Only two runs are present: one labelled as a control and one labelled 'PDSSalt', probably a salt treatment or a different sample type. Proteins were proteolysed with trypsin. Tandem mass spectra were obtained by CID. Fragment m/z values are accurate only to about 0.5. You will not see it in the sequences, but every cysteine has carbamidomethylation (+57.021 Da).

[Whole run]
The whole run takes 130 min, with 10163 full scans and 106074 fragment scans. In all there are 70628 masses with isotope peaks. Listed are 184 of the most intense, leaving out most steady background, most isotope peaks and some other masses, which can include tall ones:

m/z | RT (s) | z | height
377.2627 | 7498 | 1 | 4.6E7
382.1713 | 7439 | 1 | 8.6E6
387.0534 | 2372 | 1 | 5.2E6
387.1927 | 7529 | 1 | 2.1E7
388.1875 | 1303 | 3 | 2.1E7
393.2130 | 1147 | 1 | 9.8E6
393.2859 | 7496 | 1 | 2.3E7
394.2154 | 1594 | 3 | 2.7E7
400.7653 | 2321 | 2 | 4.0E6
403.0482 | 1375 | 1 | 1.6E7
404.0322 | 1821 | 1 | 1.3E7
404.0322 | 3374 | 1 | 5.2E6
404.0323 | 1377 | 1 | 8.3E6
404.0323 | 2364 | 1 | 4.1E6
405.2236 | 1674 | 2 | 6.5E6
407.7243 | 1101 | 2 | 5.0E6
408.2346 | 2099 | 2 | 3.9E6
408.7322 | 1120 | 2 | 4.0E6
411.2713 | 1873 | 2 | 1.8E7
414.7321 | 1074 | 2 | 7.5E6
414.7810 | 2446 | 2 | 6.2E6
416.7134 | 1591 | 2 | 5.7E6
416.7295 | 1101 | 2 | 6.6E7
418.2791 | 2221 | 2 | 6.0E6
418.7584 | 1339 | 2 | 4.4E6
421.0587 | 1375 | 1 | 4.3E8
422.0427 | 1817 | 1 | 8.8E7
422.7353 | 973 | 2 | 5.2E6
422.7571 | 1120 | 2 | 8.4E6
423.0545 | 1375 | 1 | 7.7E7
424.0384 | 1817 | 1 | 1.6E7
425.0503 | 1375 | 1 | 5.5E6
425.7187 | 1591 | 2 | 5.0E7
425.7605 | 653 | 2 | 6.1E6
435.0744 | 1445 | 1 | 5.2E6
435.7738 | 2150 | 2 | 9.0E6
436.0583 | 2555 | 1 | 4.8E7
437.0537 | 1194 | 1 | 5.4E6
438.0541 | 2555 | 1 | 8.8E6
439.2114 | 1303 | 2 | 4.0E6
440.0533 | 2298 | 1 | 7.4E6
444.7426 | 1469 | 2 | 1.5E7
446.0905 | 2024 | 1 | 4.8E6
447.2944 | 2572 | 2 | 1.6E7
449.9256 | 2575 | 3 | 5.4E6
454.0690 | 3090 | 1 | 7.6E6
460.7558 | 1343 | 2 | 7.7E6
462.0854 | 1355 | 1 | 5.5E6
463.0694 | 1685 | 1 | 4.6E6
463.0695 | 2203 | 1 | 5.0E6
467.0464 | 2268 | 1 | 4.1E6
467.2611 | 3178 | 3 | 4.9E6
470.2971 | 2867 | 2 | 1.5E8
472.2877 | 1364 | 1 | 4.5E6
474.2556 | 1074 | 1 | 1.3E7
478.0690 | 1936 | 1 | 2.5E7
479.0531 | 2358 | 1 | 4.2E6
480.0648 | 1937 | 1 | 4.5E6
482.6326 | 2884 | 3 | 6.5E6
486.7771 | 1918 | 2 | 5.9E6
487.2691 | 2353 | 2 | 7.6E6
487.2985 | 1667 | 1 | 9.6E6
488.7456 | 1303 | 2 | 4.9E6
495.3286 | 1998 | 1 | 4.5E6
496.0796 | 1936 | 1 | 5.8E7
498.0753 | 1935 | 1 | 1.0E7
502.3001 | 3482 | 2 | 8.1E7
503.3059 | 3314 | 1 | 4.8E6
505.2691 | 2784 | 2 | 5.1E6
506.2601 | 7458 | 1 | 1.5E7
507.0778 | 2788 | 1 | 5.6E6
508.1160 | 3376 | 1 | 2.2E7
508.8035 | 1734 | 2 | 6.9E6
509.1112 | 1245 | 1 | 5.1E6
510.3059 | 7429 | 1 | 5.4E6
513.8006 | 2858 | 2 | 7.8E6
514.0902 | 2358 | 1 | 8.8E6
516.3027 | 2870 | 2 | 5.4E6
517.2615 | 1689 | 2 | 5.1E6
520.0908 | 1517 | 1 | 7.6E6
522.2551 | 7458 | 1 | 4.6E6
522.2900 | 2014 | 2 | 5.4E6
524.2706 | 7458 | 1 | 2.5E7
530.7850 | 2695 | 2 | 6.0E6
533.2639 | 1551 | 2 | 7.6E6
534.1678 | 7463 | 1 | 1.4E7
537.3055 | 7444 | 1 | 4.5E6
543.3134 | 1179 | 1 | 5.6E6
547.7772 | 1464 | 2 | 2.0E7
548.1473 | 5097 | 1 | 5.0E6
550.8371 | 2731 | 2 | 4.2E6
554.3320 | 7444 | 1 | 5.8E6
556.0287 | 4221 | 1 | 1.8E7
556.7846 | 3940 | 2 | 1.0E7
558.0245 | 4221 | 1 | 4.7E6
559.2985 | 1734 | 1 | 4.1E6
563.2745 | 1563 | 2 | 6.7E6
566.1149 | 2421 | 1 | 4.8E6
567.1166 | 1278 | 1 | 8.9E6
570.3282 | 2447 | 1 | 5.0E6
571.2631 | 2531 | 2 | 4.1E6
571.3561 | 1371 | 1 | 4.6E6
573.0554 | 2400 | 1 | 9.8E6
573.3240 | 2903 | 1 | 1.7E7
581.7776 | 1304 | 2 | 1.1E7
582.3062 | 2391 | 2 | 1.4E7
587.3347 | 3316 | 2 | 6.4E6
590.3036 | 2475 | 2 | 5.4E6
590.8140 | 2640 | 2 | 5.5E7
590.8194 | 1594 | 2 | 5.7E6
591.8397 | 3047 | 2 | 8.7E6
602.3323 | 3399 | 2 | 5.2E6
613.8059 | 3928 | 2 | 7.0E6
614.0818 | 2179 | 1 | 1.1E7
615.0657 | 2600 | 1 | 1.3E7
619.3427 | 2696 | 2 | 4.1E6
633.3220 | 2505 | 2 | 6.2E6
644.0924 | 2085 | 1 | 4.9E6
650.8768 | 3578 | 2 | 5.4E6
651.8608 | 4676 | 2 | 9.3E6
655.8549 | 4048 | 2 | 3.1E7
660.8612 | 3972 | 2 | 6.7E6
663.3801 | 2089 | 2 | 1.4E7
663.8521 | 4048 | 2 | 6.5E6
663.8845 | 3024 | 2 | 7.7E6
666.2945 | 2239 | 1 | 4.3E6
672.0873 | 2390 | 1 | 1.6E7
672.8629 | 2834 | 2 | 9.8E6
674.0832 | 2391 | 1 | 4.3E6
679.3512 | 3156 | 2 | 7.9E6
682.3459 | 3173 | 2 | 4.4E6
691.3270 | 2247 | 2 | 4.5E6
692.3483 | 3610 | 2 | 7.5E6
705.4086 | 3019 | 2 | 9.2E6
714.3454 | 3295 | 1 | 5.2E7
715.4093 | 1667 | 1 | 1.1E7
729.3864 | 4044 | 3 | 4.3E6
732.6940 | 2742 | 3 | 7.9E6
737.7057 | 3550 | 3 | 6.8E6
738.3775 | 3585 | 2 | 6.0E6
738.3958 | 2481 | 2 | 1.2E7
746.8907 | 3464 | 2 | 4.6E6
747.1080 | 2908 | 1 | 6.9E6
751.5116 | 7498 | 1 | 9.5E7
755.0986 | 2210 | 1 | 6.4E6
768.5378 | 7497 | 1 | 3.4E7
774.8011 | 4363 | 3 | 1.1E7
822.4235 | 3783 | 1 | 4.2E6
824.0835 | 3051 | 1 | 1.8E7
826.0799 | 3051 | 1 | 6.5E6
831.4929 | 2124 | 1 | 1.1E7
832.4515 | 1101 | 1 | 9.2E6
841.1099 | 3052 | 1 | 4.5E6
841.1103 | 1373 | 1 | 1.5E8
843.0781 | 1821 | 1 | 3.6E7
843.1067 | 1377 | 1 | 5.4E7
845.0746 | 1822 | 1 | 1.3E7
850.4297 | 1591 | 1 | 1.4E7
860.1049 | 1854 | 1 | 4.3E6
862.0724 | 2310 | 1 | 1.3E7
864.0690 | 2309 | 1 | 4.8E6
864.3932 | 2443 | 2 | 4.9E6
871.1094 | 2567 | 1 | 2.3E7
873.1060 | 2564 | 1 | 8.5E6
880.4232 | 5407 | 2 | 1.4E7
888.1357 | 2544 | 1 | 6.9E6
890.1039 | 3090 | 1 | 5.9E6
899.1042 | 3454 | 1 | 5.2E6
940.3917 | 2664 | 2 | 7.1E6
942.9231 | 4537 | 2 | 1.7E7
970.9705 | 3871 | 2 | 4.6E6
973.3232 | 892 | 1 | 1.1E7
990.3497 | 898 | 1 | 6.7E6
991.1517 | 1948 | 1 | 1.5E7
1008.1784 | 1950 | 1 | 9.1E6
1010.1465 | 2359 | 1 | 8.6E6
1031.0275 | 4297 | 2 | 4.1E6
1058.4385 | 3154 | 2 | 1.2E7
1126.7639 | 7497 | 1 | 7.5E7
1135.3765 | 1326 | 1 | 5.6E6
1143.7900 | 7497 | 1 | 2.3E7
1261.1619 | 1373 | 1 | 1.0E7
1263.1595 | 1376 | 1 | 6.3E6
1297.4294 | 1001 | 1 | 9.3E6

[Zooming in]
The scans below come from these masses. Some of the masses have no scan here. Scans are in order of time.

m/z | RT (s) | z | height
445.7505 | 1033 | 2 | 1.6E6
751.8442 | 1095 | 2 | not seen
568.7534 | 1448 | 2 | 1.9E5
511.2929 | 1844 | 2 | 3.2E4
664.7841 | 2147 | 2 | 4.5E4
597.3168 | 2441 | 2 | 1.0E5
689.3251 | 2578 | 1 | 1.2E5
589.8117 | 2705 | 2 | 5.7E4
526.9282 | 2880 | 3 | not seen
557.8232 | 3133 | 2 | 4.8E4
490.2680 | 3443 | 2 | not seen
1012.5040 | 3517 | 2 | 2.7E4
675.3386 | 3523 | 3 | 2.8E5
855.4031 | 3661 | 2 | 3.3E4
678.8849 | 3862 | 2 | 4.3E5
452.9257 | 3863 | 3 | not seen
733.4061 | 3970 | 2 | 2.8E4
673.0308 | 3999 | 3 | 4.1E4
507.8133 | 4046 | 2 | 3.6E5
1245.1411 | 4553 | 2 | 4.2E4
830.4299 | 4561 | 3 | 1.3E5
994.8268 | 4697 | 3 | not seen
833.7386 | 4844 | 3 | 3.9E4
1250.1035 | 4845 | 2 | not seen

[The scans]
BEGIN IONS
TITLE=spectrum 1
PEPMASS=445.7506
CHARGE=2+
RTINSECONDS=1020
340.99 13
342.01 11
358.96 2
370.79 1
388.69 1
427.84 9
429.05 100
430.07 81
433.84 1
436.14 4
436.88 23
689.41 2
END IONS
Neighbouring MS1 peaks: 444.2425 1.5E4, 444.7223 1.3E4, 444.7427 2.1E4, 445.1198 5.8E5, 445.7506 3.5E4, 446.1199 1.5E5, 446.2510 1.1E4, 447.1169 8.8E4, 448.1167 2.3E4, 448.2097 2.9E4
Peptide call: GGSSTVAIAK
Probability correct: 0.60
Ion assignments:
mz,ion
436.88,precursor-H2O++
689.41,y(7)

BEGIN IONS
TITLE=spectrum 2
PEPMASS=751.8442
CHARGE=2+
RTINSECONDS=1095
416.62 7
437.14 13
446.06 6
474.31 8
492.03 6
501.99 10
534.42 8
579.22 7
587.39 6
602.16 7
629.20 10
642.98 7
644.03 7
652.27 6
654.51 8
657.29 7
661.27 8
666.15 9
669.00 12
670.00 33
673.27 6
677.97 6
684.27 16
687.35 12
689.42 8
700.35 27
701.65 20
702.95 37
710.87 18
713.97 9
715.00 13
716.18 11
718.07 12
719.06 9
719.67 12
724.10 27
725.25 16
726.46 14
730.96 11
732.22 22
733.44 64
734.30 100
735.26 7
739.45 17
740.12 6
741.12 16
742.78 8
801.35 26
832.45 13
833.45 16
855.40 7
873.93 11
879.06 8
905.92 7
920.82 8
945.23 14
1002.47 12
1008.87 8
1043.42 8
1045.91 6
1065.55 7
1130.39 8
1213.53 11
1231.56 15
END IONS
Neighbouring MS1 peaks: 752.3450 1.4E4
Peptide call: EATASGGGATAGANDPR
Probability correct: 0.99
Ion assignments:
mz,ion
700.35,y(7)
801.35,y(8)
684.27,b(9)-H2O
1231.56,b(15)
687.35,y(16)++
1002.47,b(13)
1213.53,b(15)-H2O
629.20,y(6)
1130.39,y(13)
1043.42,y(12)
742.78,precursor-H2O++
855.40,y(9)-NH3

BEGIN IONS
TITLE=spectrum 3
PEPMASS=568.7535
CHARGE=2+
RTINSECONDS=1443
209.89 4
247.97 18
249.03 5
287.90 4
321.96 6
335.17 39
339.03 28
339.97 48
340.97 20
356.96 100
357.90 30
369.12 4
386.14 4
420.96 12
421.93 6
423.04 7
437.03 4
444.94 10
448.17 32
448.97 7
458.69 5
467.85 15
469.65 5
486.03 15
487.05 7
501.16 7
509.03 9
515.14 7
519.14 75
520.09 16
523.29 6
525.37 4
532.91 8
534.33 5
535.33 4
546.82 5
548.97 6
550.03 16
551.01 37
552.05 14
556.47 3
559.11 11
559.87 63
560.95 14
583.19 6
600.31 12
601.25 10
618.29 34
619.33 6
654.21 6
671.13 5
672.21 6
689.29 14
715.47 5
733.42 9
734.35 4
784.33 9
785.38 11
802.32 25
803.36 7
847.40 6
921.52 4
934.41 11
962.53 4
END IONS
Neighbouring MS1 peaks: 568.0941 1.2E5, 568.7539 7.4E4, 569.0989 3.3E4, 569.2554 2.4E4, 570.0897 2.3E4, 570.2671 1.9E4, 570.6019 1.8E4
Peptide call: SDSNDVAICR
Probability correct: 0.99
Ion assignments:
mz,ion
519.14,b(5) or y(4)
559.87,precursor-H2O++
335.17,y(2)
618.29,y(5)
448.17,y(3)
802.32,b(8)
467.85,y(8)++
689.29,b(7)
600.31,y(5)-H2O or b(6)-H2O
934.41,y(8)
785.38,b(8)-NH3
784.33,b(8)-H2O
733.42,y(6)
803.36,b(8) isotope
847.40,y(7)
619.33,y(5) isotope
672.21,b(7)-NH3
734.35,y(6) isotope
525.37,y(9)++
386.14,b(4)-H2O

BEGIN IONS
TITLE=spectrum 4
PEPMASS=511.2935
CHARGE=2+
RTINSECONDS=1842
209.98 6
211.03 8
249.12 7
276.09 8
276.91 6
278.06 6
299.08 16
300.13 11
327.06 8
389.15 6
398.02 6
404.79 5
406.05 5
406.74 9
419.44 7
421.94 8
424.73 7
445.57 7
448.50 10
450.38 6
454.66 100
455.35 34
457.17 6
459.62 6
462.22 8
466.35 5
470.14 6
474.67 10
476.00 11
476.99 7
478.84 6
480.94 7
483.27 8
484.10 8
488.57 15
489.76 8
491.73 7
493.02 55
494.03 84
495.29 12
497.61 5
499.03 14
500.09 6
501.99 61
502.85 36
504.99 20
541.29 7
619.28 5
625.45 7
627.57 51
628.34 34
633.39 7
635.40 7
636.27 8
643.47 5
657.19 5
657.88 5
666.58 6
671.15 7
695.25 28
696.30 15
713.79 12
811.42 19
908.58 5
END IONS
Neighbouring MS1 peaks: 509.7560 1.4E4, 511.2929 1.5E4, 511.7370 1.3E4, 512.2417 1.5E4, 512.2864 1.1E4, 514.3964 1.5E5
Peptide call: IPDAHVLTR
Probability correct: 0.99
Ion assignments:
mz,ion
454.66,y(8)++
501.99,precursor-H2O++
811.42,y(7)
276.09,y(2)
211.03,b(2)
633.39,b(6)
625.45,y(5)
389.15,y(3)
908.58,y(8)

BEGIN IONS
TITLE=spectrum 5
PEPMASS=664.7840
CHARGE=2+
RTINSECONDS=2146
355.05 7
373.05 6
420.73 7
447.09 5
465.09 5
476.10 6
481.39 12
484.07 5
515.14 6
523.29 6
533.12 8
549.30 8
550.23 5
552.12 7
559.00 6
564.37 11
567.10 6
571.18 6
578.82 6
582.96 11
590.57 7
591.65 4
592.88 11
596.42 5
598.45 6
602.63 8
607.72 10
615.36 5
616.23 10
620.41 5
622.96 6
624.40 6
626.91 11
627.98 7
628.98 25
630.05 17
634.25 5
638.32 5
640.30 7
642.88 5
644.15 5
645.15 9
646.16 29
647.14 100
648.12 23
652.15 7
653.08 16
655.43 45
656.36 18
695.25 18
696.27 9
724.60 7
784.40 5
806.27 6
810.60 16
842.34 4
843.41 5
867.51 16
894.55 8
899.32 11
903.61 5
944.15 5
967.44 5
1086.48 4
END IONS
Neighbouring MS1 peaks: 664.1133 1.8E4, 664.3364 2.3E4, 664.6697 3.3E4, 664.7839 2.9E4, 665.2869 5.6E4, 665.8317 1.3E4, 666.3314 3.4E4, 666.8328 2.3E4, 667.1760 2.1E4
Peptide call: SGGGGGGGFGDSGFGR
Probability correct: 0.99
Ion assignments:
mz,ion
655.43,precursor-H2O++
695.25,y(7)
592.88,y(14)++
899.32,y(9)
564.37,y(13)++
616.23,b(9)-H2O
696.27,y(7) isotope
355.05,b(6)-H2O
806.27,b(11)
523.29,y(5)
373.05,b(6)
634.25,b(9)
638.32,y(6)
842.34,y(8)

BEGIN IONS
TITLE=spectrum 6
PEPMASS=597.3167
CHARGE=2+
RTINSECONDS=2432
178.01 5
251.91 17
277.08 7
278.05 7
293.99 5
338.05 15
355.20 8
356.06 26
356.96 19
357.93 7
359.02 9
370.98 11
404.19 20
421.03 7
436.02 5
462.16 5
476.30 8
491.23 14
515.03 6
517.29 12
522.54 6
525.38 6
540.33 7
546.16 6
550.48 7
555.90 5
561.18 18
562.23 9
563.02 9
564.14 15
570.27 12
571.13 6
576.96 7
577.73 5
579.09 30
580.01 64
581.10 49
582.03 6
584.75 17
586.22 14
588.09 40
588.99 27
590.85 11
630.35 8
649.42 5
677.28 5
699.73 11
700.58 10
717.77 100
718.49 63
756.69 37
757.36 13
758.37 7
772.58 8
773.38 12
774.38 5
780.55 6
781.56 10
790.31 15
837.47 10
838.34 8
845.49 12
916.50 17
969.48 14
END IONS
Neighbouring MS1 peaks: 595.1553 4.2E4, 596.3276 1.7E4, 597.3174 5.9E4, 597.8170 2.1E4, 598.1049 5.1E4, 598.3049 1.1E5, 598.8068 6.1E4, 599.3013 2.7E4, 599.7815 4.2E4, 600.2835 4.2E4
Peptide call: YNASQLITQR
Probability correct: 0.99
Ion assignments:
mz,ion
588.09,precursor-H2O++
404.19,y(3)
916.50,y(8)
790.31,b(7)
564.14,b(5)
517.29,y(4)
773.38,b(7)-NH3
845.49,y(7)
630.35,y(5)
278.05,b(2)
546.16,b(5)-H2O
774.38,b(7)-NH3 isotope
436.02,b(4)
677.28,b(6)

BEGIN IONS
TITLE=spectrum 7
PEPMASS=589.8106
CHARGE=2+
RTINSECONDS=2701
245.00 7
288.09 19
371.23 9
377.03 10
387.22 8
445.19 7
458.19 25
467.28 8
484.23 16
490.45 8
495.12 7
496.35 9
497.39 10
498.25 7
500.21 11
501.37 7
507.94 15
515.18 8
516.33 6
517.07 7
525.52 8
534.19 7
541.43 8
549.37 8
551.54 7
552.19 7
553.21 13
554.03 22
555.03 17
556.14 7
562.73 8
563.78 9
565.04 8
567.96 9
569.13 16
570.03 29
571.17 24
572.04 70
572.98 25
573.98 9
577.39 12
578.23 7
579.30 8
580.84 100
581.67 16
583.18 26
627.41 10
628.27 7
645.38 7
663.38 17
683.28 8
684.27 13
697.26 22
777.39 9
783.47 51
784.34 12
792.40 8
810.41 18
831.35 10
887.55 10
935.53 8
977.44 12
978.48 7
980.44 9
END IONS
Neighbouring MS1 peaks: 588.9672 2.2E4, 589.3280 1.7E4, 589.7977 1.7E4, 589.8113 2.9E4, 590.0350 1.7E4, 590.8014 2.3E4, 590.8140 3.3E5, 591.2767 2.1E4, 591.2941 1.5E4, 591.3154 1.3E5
Peptide call: GADGTNYIVLR
Probability correct: 0.90
Ion assignments:
mz,ion
580.84,precursor-H2O++
288.09,y(2)
663.38,y(5)
500.21,y(4)
777.39,y(6)
387.22,y(3)
935.53,y(8)
792.40,b(8)
645.38,y(5)-H2O

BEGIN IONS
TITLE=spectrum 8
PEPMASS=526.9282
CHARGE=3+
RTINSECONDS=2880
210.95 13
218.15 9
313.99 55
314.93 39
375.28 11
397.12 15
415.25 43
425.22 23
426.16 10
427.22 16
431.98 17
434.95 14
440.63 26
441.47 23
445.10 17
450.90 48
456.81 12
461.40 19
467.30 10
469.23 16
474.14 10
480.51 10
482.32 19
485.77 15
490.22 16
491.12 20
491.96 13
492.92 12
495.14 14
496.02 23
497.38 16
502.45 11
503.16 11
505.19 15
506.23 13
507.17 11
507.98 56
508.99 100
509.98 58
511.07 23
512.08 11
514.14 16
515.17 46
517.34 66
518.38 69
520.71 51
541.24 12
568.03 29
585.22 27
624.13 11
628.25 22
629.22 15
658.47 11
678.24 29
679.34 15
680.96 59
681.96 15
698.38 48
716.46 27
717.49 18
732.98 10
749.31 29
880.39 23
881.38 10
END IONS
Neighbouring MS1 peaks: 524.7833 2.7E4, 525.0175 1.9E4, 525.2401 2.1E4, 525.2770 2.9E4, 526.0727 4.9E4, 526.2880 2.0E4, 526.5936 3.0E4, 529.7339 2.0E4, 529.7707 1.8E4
Peptide call: RGEEIIMAEEMAAK isolated at M+1
Probability correct: 0.99
Ion assignments:
mz,ion
680.96,b(12)++
520.71,precursor-H2O+++
450.90,b(8)++
698.38,b(6)
515.17,b(9)++
415.25,b(7)++
678.24,y(6)
749.31,y(7)
716.46,b(13)++
585.22,b(5)
440.63,y(8)++
880.39,y(8)
497.38,y(9)++
679.34,y(6) isotope
375.28,y(7)++
881.38,y(8) isotope
218.15,y(2)

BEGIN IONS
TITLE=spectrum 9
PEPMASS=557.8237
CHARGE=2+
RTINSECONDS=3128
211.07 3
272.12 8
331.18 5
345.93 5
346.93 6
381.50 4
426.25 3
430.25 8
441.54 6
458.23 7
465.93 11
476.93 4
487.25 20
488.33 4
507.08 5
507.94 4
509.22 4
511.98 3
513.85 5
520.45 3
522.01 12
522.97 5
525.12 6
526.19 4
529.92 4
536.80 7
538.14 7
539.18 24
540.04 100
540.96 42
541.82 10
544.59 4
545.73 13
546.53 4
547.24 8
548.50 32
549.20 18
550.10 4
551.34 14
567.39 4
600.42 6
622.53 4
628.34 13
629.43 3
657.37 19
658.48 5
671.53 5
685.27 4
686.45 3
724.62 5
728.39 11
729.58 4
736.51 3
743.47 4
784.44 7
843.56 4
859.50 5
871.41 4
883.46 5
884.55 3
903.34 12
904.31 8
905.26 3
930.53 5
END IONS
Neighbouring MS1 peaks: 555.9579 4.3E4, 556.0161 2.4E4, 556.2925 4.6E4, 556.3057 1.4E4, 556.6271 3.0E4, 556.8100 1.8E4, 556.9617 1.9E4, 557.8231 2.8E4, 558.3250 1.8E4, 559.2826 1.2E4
Peptide call: ALAMAGIGVVGR
Probability correct: 0.99
Ion assignments:
mz,ion
548.50,precursor-H2O++
487.25,y(5)
657.37,y(7)
628.34,b(7)
465.93,y(10)++
728.39,y(8)
458.23,b(5)
784.44,b(9)
331.18,y(3)
658.48,y(7) isotope
930.53,y(10)
883.46,b(10)
859.50,y(9)
685.27,b(8)
729.58,y(8) isotope
488.33,y(5) isotope
629.43,b(7) isotope
884.55,b(10) isotope

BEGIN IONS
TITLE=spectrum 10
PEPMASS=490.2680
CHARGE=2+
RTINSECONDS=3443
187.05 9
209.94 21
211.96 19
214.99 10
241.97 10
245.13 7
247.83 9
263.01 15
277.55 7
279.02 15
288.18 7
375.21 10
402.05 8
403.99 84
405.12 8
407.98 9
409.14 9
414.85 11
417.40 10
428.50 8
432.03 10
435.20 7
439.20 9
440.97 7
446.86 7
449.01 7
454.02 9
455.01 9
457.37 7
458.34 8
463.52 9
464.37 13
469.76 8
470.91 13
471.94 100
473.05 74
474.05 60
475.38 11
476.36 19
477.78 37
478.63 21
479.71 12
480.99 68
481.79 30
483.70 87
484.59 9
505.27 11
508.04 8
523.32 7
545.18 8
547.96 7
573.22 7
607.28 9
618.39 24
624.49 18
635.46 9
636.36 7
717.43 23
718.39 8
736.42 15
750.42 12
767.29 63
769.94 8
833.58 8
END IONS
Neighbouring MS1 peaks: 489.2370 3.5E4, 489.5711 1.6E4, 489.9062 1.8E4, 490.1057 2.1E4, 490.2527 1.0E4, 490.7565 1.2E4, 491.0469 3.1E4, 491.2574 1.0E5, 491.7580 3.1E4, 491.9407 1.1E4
Peptide call: no reliable match

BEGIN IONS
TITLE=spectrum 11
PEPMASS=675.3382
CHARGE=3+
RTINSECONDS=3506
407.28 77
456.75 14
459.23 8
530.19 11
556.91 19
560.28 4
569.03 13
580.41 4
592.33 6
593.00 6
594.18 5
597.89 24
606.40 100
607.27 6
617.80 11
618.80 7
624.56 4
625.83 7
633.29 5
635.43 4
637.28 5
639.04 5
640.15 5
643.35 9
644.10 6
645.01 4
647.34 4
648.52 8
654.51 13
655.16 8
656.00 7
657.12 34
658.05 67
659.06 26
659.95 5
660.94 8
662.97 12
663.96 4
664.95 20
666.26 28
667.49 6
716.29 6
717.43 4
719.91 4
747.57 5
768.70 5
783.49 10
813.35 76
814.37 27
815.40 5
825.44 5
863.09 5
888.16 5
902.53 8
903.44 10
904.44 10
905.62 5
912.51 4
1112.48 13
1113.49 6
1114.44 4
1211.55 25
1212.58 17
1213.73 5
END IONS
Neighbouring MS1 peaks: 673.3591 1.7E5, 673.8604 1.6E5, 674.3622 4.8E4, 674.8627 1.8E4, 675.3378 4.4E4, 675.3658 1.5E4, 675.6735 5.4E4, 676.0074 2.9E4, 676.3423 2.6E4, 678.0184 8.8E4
Peptide call: NFQHPDPYIVPWAPGGTK
Probability correct: 0.90
Ion assignments:
mz,ion
606.40,b(10)++
407.28,y(8)++
813.35,y(8)
814.37,y(8) isotope
1211.55,b(10)
556.91,b(9)++
1212.58,b(10) isotope
456.75,y(9)++
1112.48,b(9)
530.19,y(6)
783.49,b(13)++
643.35,y(12)++
459.23,y(5)
716.29,y(7)
1113.49,b(9) isotope
912.51,y(9)

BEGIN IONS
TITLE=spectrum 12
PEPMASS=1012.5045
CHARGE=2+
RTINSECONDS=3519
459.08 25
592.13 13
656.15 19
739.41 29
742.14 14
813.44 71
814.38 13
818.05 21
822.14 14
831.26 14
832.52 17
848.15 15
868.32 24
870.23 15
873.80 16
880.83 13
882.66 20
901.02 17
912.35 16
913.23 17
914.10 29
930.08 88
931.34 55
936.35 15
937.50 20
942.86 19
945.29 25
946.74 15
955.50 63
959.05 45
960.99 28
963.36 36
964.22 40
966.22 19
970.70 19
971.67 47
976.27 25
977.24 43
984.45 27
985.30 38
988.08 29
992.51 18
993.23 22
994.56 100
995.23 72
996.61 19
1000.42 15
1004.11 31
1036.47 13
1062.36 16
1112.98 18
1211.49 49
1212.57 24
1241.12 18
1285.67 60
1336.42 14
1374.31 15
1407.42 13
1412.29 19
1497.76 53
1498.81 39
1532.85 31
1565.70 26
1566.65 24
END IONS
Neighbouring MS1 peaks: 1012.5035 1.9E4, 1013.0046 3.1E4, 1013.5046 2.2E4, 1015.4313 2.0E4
The same neutral mass as scan 11, in a different charge state and at about the same time. Recurring here: that scan's b(10), y(8) and y(9).
Peptide call: NFQHPDPYIVPWAPGGTK
Probability correct: 0.90
Ion assignments:
mz,ion
813.44,y(8)
955.50,y(17)++
1285.67,y(12)
1497.76,y(14)
1211.49,b(10)
1498.81,y(14) isotope
739.41,b(6)
1565.70,b(13)
1566.65,b(13) isotope
1212.57,b(10) isotope
818.05,y(15)++
912.35,y(9)
814.38,y(8) isotope

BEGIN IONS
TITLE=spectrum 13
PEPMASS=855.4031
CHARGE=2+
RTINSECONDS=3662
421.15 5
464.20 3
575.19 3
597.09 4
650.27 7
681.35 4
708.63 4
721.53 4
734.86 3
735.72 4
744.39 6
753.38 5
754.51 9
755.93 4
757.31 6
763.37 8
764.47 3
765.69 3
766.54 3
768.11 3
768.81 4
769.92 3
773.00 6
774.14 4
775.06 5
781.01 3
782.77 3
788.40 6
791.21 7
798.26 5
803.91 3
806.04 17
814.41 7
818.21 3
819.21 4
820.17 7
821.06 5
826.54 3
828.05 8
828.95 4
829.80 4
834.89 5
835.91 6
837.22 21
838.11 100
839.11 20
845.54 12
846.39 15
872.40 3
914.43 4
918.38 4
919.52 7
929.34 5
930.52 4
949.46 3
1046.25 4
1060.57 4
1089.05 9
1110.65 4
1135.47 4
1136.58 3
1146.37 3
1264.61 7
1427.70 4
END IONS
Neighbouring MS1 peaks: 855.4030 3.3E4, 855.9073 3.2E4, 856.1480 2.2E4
Peptide call: NPAYEDASVLWTESK
Probability correct: 0.90
Ion assignments:
mz,ion
846.39,precursor-H2O++
845.54,y(7)-NH3
763.37,y(6)
650.27,y(5)
1264.61,y(11)
744.39,b(7)-NH3
929.34,b(9)-H2O
1060.57,b(10)
1135.47,y(10)
1427.70,y(12)
575.19,b(5)
1136.58,y(10) isotope
949.46,y(8)
464.20,y(4)
764.47,y(6) isotope

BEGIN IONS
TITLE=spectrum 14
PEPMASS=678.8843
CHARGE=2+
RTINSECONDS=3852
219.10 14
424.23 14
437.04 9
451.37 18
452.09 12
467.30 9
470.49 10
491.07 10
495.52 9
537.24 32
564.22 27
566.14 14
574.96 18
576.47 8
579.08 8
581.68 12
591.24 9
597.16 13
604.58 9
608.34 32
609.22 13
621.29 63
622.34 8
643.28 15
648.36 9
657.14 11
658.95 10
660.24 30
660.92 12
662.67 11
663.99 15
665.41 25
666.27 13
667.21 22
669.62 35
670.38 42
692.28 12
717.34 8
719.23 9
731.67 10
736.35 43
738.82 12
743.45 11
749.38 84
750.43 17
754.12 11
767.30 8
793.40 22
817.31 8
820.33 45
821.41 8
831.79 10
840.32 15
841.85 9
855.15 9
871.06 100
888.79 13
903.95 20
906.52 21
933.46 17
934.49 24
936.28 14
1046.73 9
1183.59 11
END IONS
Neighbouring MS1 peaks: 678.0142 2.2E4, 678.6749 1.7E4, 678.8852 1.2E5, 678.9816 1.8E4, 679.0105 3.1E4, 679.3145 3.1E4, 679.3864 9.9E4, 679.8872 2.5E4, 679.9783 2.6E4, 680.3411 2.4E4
Peptide call: NPVIIAGAGLFER
Probability correct: 0.99
Ion assignments:
mz,ion
749.38,y(7)
621.29,y(5)
820.33,y(8)
736.35,b(8)
670.38,precursor-H2O++
608.34,b(6)
537.24,b(5)
564.22,y(4)
665.41,b(7)
793.40,b(9)
906.52,b(10)
933.46,y(9)
750.43,y(7) isotope
424.23,b(4)
609.22,b(6) isotope
666.27,b(7) isotope
692.28,y(6)
591.24,b(6)-NH3
467.30,y(9)++
648.36,b(7)-NH3
821.41,y(8) isotope
622.34,y(5) isotope

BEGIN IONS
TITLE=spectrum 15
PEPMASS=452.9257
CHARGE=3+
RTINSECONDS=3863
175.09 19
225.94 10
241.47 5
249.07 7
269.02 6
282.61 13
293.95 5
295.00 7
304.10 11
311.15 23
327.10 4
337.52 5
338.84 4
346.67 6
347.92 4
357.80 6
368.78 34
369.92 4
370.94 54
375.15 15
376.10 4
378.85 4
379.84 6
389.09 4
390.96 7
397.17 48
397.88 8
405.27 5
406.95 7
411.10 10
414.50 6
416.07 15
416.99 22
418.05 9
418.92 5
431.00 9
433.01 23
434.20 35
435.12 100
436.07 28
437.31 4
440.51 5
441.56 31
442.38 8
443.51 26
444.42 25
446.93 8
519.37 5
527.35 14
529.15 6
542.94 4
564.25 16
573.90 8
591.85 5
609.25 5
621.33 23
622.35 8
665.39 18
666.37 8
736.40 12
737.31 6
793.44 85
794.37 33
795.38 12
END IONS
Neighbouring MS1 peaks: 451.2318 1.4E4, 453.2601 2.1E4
Same neutral mass as scan 14, in a different charge state and at about the same time. Recurring here: that scan's b(7), b(8), b(9), y(4) and y(5).
Peptide call: NPVIIAGAGLFER
Probability correct: 0.99
Ion assignments:
mz,ion
793.44,b(9)
397.17,b(9)++
434.20,y(3)-NH3
368.78,b(8)++
794.37,b(9) isotope
621.33,y(5)
311.15,b(3)
175.09,y(1)
665.39,b(7)
564.25,y(4)
375.15,y(7)++
527.35,b(11)++
282.61,y(4)++
736.40,b(8)
304.10,y(2)
411.10,y(8)++
446.93,precursor-H2O+++
666.37,b(7) isotope
622.35,y(5) isotope
346.67,y(6)++
737.31,b(8) isotope
591.85,b(12)++

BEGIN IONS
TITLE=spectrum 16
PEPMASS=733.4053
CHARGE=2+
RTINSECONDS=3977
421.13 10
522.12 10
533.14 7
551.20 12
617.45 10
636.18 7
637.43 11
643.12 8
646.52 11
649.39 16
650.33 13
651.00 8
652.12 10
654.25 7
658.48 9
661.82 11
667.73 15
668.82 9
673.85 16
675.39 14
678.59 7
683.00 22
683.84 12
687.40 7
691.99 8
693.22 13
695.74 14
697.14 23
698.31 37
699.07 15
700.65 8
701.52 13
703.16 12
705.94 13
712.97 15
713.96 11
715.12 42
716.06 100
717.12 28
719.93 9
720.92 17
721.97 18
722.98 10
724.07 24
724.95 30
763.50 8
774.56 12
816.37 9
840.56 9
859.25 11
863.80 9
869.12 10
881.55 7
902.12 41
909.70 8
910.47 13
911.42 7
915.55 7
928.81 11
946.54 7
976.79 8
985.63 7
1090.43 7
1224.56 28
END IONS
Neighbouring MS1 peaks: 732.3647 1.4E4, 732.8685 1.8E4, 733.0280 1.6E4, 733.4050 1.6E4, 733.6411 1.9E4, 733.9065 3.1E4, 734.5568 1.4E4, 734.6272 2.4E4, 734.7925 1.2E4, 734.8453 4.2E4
Peptide call: LQENAFIVGAYLK
Probability correct: 0.90
Ion assignments:
mz,ion
1224.56,y(11)
910.47,y(8)
551.20,y(5)
703.16,b(6)
816.37,b(7)
763.50,y(7)
915.55,b(8)
911.42,y(8) isotope
533.14,y(5)-H2O

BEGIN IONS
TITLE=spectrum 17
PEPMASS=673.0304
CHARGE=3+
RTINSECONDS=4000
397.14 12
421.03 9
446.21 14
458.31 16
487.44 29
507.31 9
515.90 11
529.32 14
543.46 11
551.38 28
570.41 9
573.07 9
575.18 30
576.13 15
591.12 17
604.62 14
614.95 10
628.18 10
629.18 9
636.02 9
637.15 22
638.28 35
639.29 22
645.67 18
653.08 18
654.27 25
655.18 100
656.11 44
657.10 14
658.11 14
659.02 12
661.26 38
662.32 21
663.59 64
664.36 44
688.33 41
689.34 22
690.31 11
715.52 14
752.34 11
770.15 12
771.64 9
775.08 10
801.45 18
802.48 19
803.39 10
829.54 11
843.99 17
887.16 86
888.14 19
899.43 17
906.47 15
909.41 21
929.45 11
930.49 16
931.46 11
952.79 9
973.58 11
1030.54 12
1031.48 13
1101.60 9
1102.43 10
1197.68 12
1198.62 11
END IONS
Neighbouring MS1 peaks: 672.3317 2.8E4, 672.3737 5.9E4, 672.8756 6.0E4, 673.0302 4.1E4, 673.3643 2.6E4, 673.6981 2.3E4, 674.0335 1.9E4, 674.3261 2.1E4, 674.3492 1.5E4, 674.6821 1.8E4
Peptide call: LMDDLNTLKPTVFASVPR
Probability correct: 0.99
Ion assignments:
mz,ion
887.16,y(16)++
487.44,y(9)++
551.38,y(10)++
899.43,b(8)-NH3
458.31,y(4)
529.32,y(5)
715.52,y(13)++
973.58,y(9)
829.54,y(15)++
1101.60,y(10)
952.79,y(17)++

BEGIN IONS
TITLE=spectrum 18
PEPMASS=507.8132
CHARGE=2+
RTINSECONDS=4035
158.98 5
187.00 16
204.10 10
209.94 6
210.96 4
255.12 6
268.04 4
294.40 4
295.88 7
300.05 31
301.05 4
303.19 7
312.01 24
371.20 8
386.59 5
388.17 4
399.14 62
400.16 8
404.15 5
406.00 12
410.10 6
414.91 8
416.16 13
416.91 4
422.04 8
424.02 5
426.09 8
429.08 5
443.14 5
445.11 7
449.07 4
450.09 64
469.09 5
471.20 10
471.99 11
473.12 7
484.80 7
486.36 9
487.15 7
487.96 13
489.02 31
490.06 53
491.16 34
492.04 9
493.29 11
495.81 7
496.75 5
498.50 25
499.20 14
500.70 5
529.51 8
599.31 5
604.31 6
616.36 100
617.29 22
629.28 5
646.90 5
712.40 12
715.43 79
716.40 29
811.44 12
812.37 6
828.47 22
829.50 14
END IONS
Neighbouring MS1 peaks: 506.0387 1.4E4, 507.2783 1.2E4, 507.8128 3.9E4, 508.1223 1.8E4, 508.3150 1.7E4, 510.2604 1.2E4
Peptide call: DALVSLIVGK
Probability correct: 0.50
Close rivals: DAIVSLIVGK 0.50
I/L variants: identical fragment masses.
Ion assignments (top candidate):
mz,ion
616.36,y(6)
715.43,y(7)
450.09,y(9)++
399.14,b(4)
300.05,b(3)
716.40,y(7) isotope
828.47,y(8)
617.29,y(6) isotope
187.00,b(2)
829.50,y(8) isotope
416.16,y(4)
712.40,b(7)
811.44,b(8)
204.10,y(2)
414.91,y(8)++
371.20,a(4)
400.16,b(4) isotope
303.19,y(3)
812.37,b(8) isotope
158.98,a(2)

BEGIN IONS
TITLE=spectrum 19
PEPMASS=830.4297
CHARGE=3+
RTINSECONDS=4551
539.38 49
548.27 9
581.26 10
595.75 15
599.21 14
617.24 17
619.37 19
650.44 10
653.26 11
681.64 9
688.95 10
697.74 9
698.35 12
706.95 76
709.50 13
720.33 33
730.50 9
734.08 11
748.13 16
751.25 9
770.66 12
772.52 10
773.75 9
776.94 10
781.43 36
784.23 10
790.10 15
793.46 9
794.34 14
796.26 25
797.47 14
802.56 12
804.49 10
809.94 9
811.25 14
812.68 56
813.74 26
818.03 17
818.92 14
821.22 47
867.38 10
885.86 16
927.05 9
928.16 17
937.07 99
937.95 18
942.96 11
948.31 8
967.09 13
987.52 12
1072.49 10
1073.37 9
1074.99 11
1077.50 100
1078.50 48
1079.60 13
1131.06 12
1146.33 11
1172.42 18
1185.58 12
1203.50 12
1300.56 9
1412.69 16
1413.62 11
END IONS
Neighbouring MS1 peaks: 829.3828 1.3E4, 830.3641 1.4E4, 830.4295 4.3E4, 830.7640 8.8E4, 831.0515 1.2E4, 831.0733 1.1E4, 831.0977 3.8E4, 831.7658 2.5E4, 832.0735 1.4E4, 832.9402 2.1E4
Peptide call: VELSSTPQTEINLPFITADASGAK
Probability correct: 0.99
Ion assignments:
mz,ion
1077.50,y(11)
937.07,y(18)++
706.95,b(13)++
539.38,y(11)++
1078.50,y(11) isotope
720.33,y(8)
619.37,y(7)
617.24,b(6)
1412.69,b(13)
595.75,y(12)++
709.50,y(14)++
987.52,y(19)++
1185.58,b(11)
1131.06,y(22)++
1074.99,y(21)++
1413.62,b(13) isotope
650.44,b(12)++
1072.49,b(10)
548.27,y(6)

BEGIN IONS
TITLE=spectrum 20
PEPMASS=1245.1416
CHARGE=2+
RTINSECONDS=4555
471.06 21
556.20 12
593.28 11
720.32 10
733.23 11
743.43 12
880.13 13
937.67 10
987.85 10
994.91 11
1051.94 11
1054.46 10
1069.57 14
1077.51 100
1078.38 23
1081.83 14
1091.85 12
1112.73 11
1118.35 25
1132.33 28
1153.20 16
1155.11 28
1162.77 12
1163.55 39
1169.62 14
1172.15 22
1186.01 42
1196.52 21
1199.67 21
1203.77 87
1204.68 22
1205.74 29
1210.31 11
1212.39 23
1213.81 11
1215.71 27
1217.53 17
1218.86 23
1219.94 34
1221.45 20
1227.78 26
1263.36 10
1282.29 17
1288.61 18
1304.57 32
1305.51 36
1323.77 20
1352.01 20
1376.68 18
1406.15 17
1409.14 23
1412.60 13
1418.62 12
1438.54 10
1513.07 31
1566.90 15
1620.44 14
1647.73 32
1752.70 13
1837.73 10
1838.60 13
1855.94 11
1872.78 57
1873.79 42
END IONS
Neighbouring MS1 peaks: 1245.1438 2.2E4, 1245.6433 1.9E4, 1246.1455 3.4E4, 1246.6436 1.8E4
The same neutral mass as scan 19, in a different charge state and at about the same time. The peaks in common include scan 19's b(13), y(8) and y(11).
Peptide call: VELSSTPQTEINLPFITADASGAK
Probability correct: 0.90
Ion assignments:
mz,ion
1077.51,y(11)
1872.78,y(18)
1873.79,y(18) isotope
1304.57,y(13)
1647.73,y(16)
1078.38,y(11) isotope
1412.60,b(13)
1054.46,b(10)-H2O
720.32,y(8)

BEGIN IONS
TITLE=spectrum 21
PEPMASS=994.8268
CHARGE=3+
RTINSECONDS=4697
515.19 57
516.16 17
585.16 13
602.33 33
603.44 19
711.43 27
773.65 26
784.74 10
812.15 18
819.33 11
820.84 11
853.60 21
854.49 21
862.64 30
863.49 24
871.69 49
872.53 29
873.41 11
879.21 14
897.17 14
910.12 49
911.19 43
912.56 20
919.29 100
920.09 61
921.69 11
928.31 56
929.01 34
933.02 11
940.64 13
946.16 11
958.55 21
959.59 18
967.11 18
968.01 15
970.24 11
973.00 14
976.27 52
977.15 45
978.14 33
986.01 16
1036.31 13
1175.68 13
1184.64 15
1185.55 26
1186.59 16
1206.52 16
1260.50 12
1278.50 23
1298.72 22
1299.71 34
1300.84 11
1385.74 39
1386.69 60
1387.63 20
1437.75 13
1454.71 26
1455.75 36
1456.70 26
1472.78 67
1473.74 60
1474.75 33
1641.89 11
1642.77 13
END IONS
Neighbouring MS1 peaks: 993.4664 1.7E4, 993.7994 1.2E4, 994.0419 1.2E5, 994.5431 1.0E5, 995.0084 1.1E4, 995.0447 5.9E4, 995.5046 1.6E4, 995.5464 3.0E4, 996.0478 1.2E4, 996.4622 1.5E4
Peptide call: no reliable match

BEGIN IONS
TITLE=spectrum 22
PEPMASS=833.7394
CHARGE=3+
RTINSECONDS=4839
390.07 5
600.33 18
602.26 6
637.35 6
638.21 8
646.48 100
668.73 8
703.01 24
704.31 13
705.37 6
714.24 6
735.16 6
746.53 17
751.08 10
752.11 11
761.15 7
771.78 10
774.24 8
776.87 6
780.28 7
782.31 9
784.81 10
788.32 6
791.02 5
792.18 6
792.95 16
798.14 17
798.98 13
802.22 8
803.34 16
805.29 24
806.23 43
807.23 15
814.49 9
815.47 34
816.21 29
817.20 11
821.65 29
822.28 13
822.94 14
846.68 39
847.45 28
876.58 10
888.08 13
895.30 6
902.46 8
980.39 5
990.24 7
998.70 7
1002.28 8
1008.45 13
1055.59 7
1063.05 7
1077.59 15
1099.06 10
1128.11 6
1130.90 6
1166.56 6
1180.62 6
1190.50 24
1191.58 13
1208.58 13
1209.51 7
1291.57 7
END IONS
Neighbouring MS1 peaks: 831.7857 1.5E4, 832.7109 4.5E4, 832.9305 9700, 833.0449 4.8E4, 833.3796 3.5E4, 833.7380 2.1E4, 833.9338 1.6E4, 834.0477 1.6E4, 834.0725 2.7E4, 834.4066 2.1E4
Peptide call: GFVAEDEFLSIPEYSTNPLSQR
Probability correct: 0.99
Ion assignments:
mz,ion
646.48,y(11)++
815.47,y(7)
1190.50,b(11)-H2O
703.01,y(12)++
600.33,y(5)
746.53,y(13)++
803.34,y(14)++
1077.59,b(10)-H2O
1191.58,b(11)-H2O isotope
1008.45,b(9)
1208.58,b(11)
876.58,y(15)++
902.46,y(8)
1291.57,y(11)
1209.51,b(11) isotope
1055.59,b(19)++
1063.05,y(18)++
998.70,y(17)++
637.35,y(11)-H2O++
714.24,y(6)
895.30,b(8)
390.07,y(3)

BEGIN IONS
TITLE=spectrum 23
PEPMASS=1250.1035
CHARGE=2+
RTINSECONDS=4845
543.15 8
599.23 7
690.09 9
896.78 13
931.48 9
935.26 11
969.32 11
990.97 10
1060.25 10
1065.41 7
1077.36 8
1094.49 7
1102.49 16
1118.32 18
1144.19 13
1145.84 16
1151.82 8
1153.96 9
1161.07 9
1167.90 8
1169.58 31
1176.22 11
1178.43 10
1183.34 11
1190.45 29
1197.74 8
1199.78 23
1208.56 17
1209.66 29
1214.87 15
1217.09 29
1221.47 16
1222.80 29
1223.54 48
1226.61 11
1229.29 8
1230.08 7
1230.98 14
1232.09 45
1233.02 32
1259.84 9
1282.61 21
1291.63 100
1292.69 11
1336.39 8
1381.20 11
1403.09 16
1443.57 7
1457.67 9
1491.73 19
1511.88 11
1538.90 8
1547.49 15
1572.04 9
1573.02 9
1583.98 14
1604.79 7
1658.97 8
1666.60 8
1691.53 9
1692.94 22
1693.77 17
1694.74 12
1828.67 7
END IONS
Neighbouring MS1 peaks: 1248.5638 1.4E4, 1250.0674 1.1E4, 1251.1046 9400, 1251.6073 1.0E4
Peptide call: GFVAEDEFLSIPEYSTNPLSQR
Probability correct: 0.60
Ion assignments:
mz,ion
1291.63,y(11)
1190.45,b(11)-H2O
1491.73,y(13)
1208.56,b(11)
1292.69,y(11) isotope
1077.36,b(10)-H2O
1604.79,y(14)
1065.41,y(9)

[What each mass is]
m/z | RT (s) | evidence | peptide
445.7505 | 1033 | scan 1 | GGSSTVAIAK (uncertain)
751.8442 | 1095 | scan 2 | EATASGGGATAGANDPR
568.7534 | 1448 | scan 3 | SDSNDVAICR
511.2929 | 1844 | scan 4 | IPDAHVLTR
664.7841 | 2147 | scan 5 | SGGGGGGGFGDSGFGR
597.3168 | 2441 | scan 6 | YNASQLITQR
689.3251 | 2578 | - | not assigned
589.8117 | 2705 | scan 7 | GADGTNYIVLR
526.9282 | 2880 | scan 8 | RGEEIIMAEEMAAK isolated at M+1
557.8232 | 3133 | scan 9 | ALAMAGIGVVGR
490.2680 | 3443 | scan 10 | not assigned
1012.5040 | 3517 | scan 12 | NFQHPDPYIVPWAPGGTK
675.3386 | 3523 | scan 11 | NFQHPDPYIVPWAPGGTK
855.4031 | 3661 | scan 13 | NPAYEDASVLWTESK
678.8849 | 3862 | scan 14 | NPVIIAGAGLFER
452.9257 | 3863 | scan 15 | NPVIIAGAGLFER
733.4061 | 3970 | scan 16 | LQENAFIVGAYLK
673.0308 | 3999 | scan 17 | LMDDLNTLKPTVFASVPR
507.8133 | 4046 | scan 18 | DALVSLIVGK (I or L uncertain)
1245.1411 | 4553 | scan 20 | VELSSTPQTEINLPFITADASGAK
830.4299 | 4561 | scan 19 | VELSSTPQTEINLPFITADASGAK
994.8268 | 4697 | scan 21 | not assigned
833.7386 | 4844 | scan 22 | GFVAEDEFLSIPEYSTNPLSQR
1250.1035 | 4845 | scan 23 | GFVAEDEFLSIPEYSTNPLSQR (uncertain)